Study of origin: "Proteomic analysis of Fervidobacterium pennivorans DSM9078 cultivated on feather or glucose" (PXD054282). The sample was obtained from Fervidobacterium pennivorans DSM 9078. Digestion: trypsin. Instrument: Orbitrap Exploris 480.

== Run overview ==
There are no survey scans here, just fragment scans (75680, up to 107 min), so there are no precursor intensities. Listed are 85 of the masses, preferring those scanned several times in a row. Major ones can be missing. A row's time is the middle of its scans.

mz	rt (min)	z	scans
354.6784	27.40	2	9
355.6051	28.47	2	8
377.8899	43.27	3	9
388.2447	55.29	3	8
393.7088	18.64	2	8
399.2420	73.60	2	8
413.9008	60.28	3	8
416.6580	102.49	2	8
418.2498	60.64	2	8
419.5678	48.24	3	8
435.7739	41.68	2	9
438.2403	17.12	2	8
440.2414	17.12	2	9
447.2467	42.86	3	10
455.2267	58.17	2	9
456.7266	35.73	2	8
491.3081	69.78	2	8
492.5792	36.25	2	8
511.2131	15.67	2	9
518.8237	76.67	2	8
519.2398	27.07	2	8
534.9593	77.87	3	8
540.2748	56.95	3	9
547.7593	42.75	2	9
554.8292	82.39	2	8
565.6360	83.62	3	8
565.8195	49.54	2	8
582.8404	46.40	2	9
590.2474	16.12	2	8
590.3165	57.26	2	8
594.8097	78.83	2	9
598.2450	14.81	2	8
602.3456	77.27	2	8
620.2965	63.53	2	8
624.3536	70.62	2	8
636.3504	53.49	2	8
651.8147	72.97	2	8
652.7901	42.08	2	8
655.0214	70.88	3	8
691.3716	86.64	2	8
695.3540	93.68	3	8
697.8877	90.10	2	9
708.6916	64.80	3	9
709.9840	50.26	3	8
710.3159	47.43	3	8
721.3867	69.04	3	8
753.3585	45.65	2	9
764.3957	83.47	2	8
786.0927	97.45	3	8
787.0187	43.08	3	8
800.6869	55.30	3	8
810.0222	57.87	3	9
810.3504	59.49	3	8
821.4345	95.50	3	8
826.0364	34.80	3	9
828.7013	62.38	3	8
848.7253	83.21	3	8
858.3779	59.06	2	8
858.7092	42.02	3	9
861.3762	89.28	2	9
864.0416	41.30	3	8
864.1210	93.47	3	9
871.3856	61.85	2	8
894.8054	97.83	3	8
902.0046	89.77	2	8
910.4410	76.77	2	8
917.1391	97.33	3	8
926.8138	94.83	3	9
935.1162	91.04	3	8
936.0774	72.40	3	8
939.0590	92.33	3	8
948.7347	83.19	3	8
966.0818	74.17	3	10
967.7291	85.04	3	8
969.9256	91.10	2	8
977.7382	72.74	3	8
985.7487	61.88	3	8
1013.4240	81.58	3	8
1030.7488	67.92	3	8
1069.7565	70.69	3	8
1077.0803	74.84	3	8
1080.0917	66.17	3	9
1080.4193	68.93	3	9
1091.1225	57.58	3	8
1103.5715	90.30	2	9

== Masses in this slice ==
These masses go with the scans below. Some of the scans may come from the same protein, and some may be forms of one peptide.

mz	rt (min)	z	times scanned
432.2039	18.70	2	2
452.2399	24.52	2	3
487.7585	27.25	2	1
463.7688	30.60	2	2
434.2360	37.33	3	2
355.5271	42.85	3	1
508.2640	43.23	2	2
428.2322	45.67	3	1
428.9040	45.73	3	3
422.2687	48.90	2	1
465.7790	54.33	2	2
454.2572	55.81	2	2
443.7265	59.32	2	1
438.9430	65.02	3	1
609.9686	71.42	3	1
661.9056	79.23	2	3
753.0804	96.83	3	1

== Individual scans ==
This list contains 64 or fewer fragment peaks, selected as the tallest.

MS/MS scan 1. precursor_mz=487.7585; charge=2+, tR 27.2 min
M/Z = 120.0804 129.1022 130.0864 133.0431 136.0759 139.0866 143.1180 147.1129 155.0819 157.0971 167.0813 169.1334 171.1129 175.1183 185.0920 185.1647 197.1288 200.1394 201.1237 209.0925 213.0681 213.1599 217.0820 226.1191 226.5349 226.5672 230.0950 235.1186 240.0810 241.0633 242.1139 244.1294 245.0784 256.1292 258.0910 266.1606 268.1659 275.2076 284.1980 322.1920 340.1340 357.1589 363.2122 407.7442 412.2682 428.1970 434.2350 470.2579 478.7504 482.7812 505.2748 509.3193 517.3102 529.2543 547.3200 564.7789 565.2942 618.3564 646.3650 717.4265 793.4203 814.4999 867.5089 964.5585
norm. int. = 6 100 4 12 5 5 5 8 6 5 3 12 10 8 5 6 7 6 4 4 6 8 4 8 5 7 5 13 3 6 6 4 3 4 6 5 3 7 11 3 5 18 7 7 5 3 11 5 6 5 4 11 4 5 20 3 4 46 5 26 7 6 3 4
First choice: C(cam)PVALTSRA
Certainty: firm
Not ruled out: nothing close
Source protein: Phosphotransacetylase (Ferpe_0345, H9UAE3)
Explained peaks:
434.2350	y4+
547.3200	y5+
618.3564	y6+
717.4265	y7+
407.7442	y8++
258.0910	b2+
357.1589	b3+
428.1970	b4+
240.0810	b2-H2O+
133.0431	a1+
230.0950	a2+
478.7504	precursor-H2O++
268.1659	PVA internal
284.1980	VAL internal

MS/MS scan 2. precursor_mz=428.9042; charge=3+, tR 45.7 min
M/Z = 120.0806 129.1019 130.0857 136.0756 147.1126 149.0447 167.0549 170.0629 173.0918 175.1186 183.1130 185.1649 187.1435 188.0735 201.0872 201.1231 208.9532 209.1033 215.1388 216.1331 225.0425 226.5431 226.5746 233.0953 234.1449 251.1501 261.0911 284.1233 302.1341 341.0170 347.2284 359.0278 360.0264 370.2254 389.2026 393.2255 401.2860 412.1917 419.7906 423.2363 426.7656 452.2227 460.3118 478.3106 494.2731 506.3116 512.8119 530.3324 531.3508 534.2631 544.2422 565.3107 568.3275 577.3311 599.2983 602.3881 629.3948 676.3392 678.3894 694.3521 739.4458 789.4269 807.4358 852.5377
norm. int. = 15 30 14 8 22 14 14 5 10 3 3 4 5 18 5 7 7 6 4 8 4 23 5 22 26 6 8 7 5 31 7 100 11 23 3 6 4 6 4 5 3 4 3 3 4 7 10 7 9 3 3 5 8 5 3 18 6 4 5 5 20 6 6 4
First choice: MEATIHAALLSK
Certainty: firm
Not ruled out: nothing close
Source protein: Phosphotransacetylase (Ferpe_0345, H9UAE3)
Explained peaks:
147.1126	y1+
234.1449	y2+
347.2284	y3+
460.3118	y4+
531.3508	y5+
602.3881	y6+
739.4458	y7+
370.2254	y7++
852.5377	y8+
426.7656	y8++
512.8119	y10++
577.3311	y11++
261.0911	b2+
129.1019	y1-H2O+
130.0857	y1-NH3+
216.1331	y2-H2O+
568.3275	y11-H2O++
233.0953	a2+
284.1233	EAT-H2O internal
302.1341	EAT internal
393.2255	IHAA internal
423.2363	ATIH internal

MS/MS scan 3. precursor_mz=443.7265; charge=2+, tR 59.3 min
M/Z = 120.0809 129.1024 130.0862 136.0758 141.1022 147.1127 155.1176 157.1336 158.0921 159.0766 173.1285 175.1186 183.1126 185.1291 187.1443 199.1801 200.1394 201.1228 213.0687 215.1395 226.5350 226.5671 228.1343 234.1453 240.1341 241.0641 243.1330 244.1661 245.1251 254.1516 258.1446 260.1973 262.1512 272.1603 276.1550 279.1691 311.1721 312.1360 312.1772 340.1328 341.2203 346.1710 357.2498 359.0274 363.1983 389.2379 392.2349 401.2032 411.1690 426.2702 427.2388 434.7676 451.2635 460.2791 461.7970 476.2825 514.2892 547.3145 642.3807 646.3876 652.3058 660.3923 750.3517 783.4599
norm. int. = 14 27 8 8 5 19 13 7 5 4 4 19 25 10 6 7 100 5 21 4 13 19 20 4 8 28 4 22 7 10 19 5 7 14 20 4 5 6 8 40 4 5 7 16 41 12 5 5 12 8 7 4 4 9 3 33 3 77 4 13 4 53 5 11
First choice: C(pyrocam)PVALTSR
Certainty: fair
Not ruled out: nothing close
Source protein: Phosphotransacetylase (Ferpe_0345, H9UAE3), if the peptide is right
Explained peaks:
175.1186	y1+
262.1512	y2+
363.1983	y3+
476.2825	y4+
547.3145	y5+
646.3876	y6+
241.0641	b2+
340.1328	b3+
411.1690	b4+
158.0921	y1-NH3+
245.1251	y2-NH3+
346.1710	y3-NH3+
213.0687	a2+
312.1360	a3+

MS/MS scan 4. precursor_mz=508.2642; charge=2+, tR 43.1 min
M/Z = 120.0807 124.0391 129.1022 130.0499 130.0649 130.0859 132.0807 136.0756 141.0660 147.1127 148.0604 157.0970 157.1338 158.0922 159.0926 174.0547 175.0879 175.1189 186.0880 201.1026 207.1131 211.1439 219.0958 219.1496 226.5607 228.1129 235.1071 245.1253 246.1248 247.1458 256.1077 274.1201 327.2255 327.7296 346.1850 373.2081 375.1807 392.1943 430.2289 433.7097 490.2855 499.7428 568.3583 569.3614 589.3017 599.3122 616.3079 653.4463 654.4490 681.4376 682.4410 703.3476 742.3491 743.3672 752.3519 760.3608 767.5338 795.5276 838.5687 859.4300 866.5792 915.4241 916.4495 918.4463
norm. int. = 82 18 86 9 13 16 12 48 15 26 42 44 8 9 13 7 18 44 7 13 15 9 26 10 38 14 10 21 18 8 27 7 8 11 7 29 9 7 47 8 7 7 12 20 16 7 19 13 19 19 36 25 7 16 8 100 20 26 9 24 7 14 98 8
First choice: VGVGSWGPEK
Certainty: firm
Not ruled out: nothing close
Source protein: tRNA pseudouridine synthase A (truA, H9UAR9)
Explained peaks:
147.1127	y1+
373.2081	y3+
430.2289	y4+
616.3079	y5+
760.3608	y7+
859.4300	y8+
916.4495	y9+
157.0970	b2+
130.0859	y1-NH3+
742.3491	y7-H2O+
129.1022	a2+
159.0926	imm(W)

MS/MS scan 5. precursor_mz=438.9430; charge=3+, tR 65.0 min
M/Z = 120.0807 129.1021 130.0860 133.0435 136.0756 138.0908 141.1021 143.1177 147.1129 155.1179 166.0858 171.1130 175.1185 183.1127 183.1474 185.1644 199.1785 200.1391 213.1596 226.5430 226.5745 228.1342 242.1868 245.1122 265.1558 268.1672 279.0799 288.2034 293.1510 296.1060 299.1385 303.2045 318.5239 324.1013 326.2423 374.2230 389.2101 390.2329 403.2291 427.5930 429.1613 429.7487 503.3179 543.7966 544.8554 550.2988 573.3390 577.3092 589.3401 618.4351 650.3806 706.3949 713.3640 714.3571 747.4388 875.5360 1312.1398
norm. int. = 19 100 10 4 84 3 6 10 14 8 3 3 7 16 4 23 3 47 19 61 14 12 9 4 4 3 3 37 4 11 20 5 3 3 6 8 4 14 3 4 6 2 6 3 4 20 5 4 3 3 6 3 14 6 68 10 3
First choice: NLVIKPFLSGVK
Certainty: firm
Not ruled out: nothing close
Source protein: Polymer-forming cytoskeletal protein (Ferpe_0357, H9UAF4)
Explained peaks:
147.1129	y1+
303.2045	y3+
390.2329	y4+
503.3179	y5+
650.3806	y6+
747.4388	y7+
374.2230	y7++
875.5360	y8+
228.1342	b2+
129.1021	y1-H2O+
130.0860	y1-NH3+
200.1391	a2+
326.2423	LVI internal
120.0807	imm(F)

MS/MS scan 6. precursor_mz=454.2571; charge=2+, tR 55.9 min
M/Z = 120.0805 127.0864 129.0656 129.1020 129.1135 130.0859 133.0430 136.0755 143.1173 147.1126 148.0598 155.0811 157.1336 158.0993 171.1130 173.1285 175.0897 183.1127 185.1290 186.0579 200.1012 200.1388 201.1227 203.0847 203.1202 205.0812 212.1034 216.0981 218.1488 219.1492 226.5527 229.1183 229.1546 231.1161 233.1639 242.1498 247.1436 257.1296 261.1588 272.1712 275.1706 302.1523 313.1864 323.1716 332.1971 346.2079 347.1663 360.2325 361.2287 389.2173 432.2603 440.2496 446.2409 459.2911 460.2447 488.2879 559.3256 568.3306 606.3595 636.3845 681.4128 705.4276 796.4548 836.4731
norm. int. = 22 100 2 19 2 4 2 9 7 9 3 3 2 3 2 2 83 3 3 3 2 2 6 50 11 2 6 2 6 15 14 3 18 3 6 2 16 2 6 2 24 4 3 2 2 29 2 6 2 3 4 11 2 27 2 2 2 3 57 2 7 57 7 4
First choice: AMVFLAGAK
Certainty: firm
Not ruled out: nothing close
Source protein: Phosphotransacetylase (Ferpe_0345, H9UAE3)
Explained peaks:
147.1126	y1+
218.1488	y2+
275.1706	y3+
346.2079	y4+
459.2911	y5+
606.3595	y6+
705.4276	y7+
836.4731	y8+
203.0847	b2+
302.1523	b3+
129.1020	y1-H2O+
130.0859	y1-NH3+
200.1388	y2-H2O+
201.1227	y2-NH3+
175.0897	a2+
129.0656	AG internal
157.1336	LA-CO internal
185.1290	LA internal
200.1012	AGA internal
203.1202	MV-CO internal
219.1492	VF-CO internal
231.1161	MV internal
233.1639	FL-CO internal
242.1498	LAG internal
247.1436	VF internal
261.1588	FL internal
313.1864	LAGA internal
332.1971	FLA internal
389.2173	FLAG internal
120.0805	imm(F)

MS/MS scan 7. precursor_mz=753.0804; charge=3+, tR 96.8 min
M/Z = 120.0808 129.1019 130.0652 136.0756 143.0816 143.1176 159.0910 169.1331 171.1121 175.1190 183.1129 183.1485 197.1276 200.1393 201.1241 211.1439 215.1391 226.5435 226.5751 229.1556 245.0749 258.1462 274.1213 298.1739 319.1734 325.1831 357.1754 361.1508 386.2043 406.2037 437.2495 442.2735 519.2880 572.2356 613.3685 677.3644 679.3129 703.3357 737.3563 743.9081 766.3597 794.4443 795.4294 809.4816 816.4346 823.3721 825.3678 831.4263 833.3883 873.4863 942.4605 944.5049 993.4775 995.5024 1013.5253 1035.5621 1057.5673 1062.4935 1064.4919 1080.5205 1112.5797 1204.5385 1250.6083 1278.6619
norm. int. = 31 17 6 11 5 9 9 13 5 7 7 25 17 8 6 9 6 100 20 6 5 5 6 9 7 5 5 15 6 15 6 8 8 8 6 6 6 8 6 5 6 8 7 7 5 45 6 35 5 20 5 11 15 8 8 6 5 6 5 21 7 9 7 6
First choice: unassigned

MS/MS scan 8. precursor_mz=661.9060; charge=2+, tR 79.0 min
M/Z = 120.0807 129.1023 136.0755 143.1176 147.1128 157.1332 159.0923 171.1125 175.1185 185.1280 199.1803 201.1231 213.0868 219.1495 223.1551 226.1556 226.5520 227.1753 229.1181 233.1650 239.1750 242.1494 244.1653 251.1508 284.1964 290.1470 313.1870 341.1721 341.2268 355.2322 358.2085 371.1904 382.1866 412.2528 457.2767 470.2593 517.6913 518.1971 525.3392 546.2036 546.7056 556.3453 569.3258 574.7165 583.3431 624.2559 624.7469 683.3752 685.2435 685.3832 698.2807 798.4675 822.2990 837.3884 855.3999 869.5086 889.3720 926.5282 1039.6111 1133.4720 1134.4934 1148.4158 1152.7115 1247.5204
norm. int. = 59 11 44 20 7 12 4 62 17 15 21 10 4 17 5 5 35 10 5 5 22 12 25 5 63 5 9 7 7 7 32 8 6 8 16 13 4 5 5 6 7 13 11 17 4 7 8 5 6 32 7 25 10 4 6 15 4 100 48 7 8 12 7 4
First choice: VAILGAIEVVNPK
Certainty: firm
Not ruled out: nothing close
Source protein: Phosphotransacetylase (Ferpe_0345, H9UAE3)
Explained peaks:
147.1128	y1+
244.1653	y2+
358.2085	y3+
457.2767	y4+
556.3453	y5+
685.3832	y6+
798.4675	y7+
869.5086	y8+
926.5282	y9+
1039.6111	y10+
171.1125	b2+
284.1964	b3+
525.3392	b6+
129.1023	y1-H2O+
226.1556	y2-H2O+
143.1176	a2+
157.1332	AI-CO internal
185.1280	AI internal
199.1803	IL-CO internal
201.1231	EV-CO internal
227.1753	IL internal
229.1181	EV internal
242.1494	LGA internal
313.1870	VVN internal
355.2322	AILG internal
371.1904	GAIE internal

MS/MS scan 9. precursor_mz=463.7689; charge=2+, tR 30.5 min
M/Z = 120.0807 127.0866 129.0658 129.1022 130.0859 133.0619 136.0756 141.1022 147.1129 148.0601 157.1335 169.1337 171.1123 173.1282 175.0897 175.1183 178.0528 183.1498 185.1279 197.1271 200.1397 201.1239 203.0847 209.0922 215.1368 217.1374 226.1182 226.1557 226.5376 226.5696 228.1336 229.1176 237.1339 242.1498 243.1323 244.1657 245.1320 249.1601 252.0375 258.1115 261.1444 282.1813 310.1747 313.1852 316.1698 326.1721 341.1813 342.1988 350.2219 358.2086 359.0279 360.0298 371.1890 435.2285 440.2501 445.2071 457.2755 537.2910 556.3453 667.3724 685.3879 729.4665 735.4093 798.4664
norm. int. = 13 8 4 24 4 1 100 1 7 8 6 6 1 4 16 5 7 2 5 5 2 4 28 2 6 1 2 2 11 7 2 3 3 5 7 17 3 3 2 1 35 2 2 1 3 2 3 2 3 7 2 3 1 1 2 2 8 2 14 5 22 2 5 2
Compared with scan 8, this peptide measures about 396.27 Da lighter. The peaks in common include that scan's y1+, y2+, y3+, y4+, y5+, y6+ and y7+. Shifted by that mass: scan 8's b6+ to 129.0658 (b2+ here).
First choice: GAIEVVNPK
Certainty: firm
Not ruled out: nothing close
Source protein: Phosphotransacetylase (Ferpe_0345, H9UAE3)
Explained peaks:
147.1129	y1+
244.1657	y2+
358.2086	y3+
457.2755	y4+
556.3453	y5+
685.3879	y6+
798.4664	y7+
129.0658	b2+
242.1498	b3+
371.1890	b4+
129.1022	y1-H2O+
130.0859	y1-NH3+
226.1557	y2-H2O+
341.1813	y3-NH3+
440.2501	y4-NH3+
667.3724	y6-H2O+
313.1852	VVN internal

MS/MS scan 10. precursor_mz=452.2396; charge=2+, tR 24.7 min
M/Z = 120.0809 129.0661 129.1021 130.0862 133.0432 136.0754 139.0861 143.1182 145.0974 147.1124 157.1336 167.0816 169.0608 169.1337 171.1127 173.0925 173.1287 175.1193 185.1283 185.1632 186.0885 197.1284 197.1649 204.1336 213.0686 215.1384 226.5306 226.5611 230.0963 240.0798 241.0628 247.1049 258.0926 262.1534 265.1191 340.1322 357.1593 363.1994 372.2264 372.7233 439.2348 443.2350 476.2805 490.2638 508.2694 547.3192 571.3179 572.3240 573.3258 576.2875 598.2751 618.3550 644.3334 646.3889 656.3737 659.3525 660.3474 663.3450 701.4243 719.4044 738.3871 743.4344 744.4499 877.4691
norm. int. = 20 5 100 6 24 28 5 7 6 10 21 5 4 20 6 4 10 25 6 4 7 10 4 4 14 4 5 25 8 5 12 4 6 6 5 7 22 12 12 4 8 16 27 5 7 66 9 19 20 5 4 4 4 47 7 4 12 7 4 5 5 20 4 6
Compared with scan 1, this peptide measures about 71.04 Da lighter. The peaks in common include scan 1's b2+ and b3+. Shifted by that mass, divided by the ion's charge: that scan's y4+ to 363.1994 (y3+ here), y5+ to 476.2805 (y4+ here), y6+ to 547.3192 (y5+ here), y7+ to 646.3889 (y6+ here), y8++ to 372.2264 (y7++ here).
First choice: C(cam)PVALTSR
Certainty: firm
Not ruled out: nothing close
Source protein: Phosphotransacetylase (Ferpe_0345, H9UAE3)
Explained peaks:
175.1193	y1+
262.1534	y2+
363.1994	y3+
476.2805	y4+
547.3192	y5+
646.3889	y6+
743.4344	y7+
372.2264	y7++
258.0926	b2+
357.1593	b3+
240.0798	b2-H2O+
133.0432	a1+
230.0963	a2+
443.2350	precursor-H2O++

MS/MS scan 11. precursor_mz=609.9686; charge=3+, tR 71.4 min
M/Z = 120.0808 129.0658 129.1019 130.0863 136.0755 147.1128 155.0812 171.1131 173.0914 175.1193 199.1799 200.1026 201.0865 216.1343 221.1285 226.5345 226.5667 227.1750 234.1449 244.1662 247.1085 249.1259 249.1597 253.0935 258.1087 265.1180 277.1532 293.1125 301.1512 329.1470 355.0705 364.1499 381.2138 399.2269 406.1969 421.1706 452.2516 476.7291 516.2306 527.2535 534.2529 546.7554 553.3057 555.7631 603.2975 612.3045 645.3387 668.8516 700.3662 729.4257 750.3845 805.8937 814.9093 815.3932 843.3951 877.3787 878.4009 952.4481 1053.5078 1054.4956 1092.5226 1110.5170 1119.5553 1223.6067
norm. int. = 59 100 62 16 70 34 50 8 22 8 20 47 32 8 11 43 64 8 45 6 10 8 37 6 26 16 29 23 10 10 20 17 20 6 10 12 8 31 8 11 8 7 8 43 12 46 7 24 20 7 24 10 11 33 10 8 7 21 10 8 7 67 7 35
First choice: AGAEYLIGTHDFTAFSK
Certainty: firm
Not ruled out: nothing close
Source protein: tRNA pseudouridine synthase A (truA, H9UAR9)
Explained peaks:
147.1128	y1+
234.1449	y2+
381.2138	y3+
452.2516	y4+
553.3057	y5+
277.1532	y5++
700.3662	y6+
815.3932	y7+
952.4481	y8+
476.7291	y8++
1053.5078	y9+
527.2535	y9++
1110.5170	y10+
555.7631	y10++
1223.6067	y11+
612.3045	y11++
668.8516	y12++
750.3845	y13++
814.9093	y14++
129.0658	b2+
200.1026	b3+
329.1470	b4+
129.1019	y1-H2O+
130.0863	y1-NH3+
216.1343	y2-H2O+
1092.5226	y10-H2O+
546.7554	y10-H2O++
603.2975	y11-H2O++
805.8937	y14-H2O++
301.1512	a4+
155.0812	TA-H2O internal
171.1131	IG internal
173.0914	TA internal
199.1799	LI-CO internal
201.0865	AE internal
227.1750	LI internal
253.0935	HD internal
258.1087	GAE internal
265.1180	EY-CO internal
293.1125	EY internal
364.1499	AEY internal
406.1969	EYL internal
421.1706	GAEY internal
120.0808	imm(F)
136.0755	imm(Y)

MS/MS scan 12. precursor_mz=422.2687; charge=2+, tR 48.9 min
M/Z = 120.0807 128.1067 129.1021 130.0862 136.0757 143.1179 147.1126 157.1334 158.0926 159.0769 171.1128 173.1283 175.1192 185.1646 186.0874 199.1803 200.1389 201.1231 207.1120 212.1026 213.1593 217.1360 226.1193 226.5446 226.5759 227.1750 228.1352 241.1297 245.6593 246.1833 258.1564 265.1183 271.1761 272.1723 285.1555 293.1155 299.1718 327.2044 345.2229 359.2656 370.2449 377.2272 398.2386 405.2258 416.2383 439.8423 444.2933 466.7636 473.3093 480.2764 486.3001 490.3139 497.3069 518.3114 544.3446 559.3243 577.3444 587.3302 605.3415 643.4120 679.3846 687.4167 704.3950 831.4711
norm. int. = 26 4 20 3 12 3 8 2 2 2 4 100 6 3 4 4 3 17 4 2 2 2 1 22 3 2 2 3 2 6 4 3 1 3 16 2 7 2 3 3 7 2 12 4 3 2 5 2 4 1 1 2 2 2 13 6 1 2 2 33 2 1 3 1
First choice: SIVANLVK
Certainty: firm
Not ruled out: nothing close
Source protein: tRNA pseudouridine synthase A (truA, H9UAR9)
Explained peaks:
147.1126	y1+
246.1833	y2+
359.2656	y3+
473.3093	y4+
544.3446	y5+
643.4120	y6+
201.1231	b2+
129.1021	y1-H2O+
130.0862	y1-NH3+
173.1283	a2+
143.1179	VA-CO internal
158.0926	AN-CO internal
171.1128	VA internal
185.1646	IV-CO internal
186.0874	AN internal
200.1389	NL-CO internal
213.1593	IV internal
228.1352	NL internal
285.1555	VAN internal
299.1718	ANL internal
327.2044	NLV internal
398.2386	IVAN internal

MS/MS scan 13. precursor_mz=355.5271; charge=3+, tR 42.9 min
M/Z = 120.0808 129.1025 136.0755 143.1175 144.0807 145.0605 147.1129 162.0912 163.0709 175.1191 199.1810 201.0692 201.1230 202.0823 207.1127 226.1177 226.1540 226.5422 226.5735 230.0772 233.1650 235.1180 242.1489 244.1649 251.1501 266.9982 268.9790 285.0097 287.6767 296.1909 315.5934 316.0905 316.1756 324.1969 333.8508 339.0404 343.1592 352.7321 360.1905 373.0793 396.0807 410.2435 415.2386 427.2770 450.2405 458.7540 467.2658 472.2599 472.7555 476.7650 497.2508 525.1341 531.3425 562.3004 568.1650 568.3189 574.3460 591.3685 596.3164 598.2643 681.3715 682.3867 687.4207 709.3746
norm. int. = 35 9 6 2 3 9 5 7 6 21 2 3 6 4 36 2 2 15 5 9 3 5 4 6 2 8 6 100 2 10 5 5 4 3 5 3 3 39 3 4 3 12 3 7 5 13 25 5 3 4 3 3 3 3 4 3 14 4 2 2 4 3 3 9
First choice: MNDIFLRR
Certainty: firm
Not ruled out: nothing close
Source protein: tRNA pseudouridine synthase A (truA, H9UAR9)
Explained peaks:
175.1191	y1+
591.3685	y4+
296.1909	y4++
352.7321	y5++
410.2435	y6++
467.2658	y7++
427.2770	y3-NH3+
574.3460	y4-NH3+
287.6767	y4-NH3++
687.4207	y5-NH3+
458.7540	y7-NH3++
343.1592	NDI internal
120.0808	imm(F)

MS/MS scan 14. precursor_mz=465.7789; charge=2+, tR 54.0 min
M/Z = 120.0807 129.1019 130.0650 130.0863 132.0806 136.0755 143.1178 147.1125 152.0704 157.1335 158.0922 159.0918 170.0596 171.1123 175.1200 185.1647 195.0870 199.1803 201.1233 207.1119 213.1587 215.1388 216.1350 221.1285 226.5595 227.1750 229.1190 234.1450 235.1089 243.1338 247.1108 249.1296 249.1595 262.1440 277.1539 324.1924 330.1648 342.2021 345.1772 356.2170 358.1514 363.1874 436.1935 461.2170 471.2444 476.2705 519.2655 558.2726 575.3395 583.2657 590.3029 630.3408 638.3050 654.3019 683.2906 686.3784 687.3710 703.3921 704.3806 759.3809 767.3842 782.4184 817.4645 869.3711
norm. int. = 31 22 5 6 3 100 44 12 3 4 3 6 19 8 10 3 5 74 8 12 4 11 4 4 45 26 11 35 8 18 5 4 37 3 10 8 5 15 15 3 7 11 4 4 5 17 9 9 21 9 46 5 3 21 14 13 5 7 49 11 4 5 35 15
First choice: ILEVLESK
Certainty: firm
Not ruled out: nothing close
Source protein: tRNA pseudouridine synthase A (truA, H9UAR9)
Explained peaks:
147.1125	y1+
234.1450	y2+
363.1874	y3+
476.2705	y4+
575.3395	y5+
704.3806	y6+
817.4645	y7+
227.1750	b2+
356.2170	b3+
129.1019	y1-H2O+
130.0863	y1-NH3+
216.1350	y2-H2O+
345.1772	y3-H2O+
199.1803	a2+
324.1924	LEV-H2O internal
330.1648	LES internal
342.2021	LEV internal
471.2444	EVLE internal
Likely also present: YLAFNM(ox)R, 2+, precursor 465.73. Ions: y1+ 175.1200, b2+ 277.1539, y3+ 436.1935, y4+ 583.2657, y5+ 654.3019, y6+ 767.3842

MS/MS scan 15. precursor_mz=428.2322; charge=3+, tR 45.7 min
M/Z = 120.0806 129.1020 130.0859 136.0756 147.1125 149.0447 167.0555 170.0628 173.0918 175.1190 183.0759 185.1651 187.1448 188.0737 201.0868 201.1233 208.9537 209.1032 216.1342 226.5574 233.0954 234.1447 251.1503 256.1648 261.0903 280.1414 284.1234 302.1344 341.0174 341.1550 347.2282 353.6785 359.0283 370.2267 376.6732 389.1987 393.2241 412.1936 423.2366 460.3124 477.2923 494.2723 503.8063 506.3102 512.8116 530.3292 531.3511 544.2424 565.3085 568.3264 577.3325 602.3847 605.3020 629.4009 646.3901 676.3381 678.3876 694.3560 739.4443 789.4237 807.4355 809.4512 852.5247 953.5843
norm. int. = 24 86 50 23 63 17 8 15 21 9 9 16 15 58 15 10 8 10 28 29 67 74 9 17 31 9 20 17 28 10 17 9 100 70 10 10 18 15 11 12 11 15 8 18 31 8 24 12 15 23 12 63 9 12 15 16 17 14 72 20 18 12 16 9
Compared with scan 2, this peptide measures about 2.02 Da lighter. Recurring here: that scan's y3+, y4+, y5+, y6+, y7+, y7++, y8+ and y10++.
First choice: M(ox)E(-h2o)ATIHAALLSK
Certainty: good
Not ruled out: nothing close
Source protein: Phosphotransacetylase (Ferpe_0345, H9UAE3)
Explained peaks:
147.1125	y1+
234.1447	y2+
347.2282	y3+
460.3124	y4+
531.3511	y5+
602.3847	y6+
739.4443	y7+
370.2267	y7++
852.5247	y8+
953.5843	y9+
477.2923	y9++
512.8116	y10++
568.3264	y11++
544.2424	b5+
341.1550	b6++
376.6732	b7++
412.1936	b8++
129.1020	y1-H2O+
130.0859	y1-NH3+
216.1342	y2-H2O+
503.8063	y10-H2O++
173.0918	AT internal
183.0759	E(-h2o)A internal
201.1233	LS internal
209.1032	HA internal
251.1503	IH internal
256.1648	AAL internal
280.1414	HAA internal
284.1234	E(-h2o)AT internal
393.2241	IHAA internal
423.2366	ATIH internal

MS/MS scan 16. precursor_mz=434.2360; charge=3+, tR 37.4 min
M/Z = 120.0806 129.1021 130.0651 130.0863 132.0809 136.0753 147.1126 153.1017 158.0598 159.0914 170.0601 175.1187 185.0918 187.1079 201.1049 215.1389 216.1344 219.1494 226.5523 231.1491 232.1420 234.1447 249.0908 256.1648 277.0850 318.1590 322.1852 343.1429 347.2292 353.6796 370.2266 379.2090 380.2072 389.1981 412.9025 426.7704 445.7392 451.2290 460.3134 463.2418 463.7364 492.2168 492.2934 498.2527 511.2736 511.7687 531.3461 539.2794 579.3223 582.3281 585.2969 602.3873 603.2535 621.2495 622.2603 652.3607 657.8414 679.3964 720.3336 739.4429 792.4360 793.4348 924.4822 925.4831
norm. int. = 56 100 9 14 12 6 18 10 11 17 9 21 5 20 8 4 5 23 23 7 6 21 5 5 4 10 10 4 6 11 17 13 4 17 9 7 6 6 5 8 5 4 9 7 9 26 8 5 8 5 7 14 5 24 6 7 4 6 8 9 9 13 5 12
Compared with scan 2, this peptide measures about 16.00 Da heavier. Shared peaks include that scan's y2+, y3+, y4+, y5+, y6+, y7+, y7++ and y8++. Shifted by that mass: that scan's b2+ to 277.0850.
First choice: M(ox)EATIHAALLSK
Certainty: firm
Not ruled out: nothing close
Source protein: Phosphotransacetylase (Ferpe_0345, H9UAE3)
Explained peaks:
147.1126	y1+
234.1447	y2+
347.2292	y3+
460.3134	y4+
531.3461	y5+
602.3873	y6+
739.4429	y7+
370.2266	y7++
426.7704	y8++
277.0850	b2+
129.1021	y1-H2O+
130.0863	y1-NH3+
216.1344	y2-H2O+
498.2527	b5-CH4SO+
249.0908	a2+
412.9025	precursor-CH4SO+++

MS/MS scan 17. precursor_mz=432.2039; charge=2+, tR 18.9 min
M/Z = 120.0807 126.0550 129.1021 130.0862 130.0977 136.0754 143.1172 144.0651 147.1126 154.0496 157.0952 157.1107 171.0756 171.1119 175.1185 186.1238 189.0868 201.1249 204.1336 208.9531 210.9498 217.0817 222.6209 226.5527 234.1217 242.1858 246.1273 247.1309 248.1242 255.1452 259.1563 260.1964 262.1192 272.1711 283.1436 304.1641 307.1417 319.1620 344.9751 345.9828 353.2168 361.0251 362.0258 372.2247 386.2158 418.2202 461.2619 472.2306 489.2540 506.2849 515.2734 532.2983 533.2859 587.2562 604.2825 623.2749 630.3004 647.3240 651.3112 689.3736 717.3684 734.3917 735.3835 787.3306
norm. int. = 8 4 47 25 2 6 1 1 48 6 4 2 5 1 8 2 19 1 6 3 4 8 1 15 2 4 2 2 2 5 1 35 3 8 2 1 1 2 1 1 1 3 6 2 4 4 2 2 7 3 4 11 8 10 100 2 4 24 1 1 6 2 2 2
First choice: SENFNPR
Certainty: firm
Not ruled out: nothing close
Source protein: tRNA pseudouridine synthase A (truA, H9UAR9)
Explained peaks:
175.1185	y1+
272.1711	y2+
386.2158	y3+
533.2859	y4+
647.3240	y5+
217.0817	b2+
255.1452	y2-NH3+
515.2734	y4-H2O+
630.3004	y5-NH3+
189.0868	a2+
120.0807	imm(F)

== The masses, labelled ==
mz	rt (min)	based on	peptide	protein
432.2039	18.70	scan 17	SENFNPR	truA
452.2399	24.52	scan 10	C(cam)PVALTSR	Phosphotransacetylase (H9UAE3)
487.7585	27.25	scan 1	C(cam)PVALTSRA	Phosphotransacetylase (H9UAE3)
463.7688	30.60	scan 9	GAIEVVNPK	Phosphotransacetylase (H9UAE3)
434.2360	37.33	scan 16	M(ox)EATIHAALLSK	Phosphotransacetylase (H9UAE3)
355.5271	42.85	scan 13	MNDIFLRR	truA
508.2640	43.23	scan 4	VGVGSWGPEK	truA
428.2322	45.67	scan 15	M(ox)E(-h2o)ATIHAALLSK	Phosphotransacetylase (H9UAE3)
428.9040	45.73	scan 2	MEATIHAALLSK	Phosphotransacetylase (H9UAE3)
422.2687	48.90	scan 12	SIVANLVK	truA
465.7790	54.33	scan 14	ILEVLESK	truA
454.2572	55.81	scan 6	AMVFLAGAK	Phosphotransacetylase (H9UAE3)
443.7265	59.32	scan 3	C(pyrocam)PVALTSR (uncertain)	Phosphotransacetylase (H9UAE3), if the peptide is right
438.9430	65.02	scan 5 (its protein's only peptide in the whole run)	NLVIKPFLSGVK	Polymer-forming cytoskeletal protein (H9UAF4) (rests on one peptide)
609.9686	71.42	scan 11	AGAEYLIGTHDFTAFSK	truA
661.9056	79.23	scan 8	VAILGAIEVVNPK	Phosphotransacetylase (H9UAE3)
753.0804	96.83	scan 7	unknown	-

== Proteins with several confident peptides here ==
- Scans 1, 2, 6, 8, 9, 10, 15 and 16: 6 peptides of Phosphotransacetylase (Ferpe_0345, H9UAE3). These scans cover residues 171-195, 252-260 and 270-278 of its 296 residues. Scan 3 may belong here too.
- Scans 4, 11, 12, 13, 14 and 17: 6 peptides of tRNA pseudouridine synthase A (truA, H9UAR9). These scans cover residues 97-103, 120-127, 143-159 and 200-225 of its 246 residues.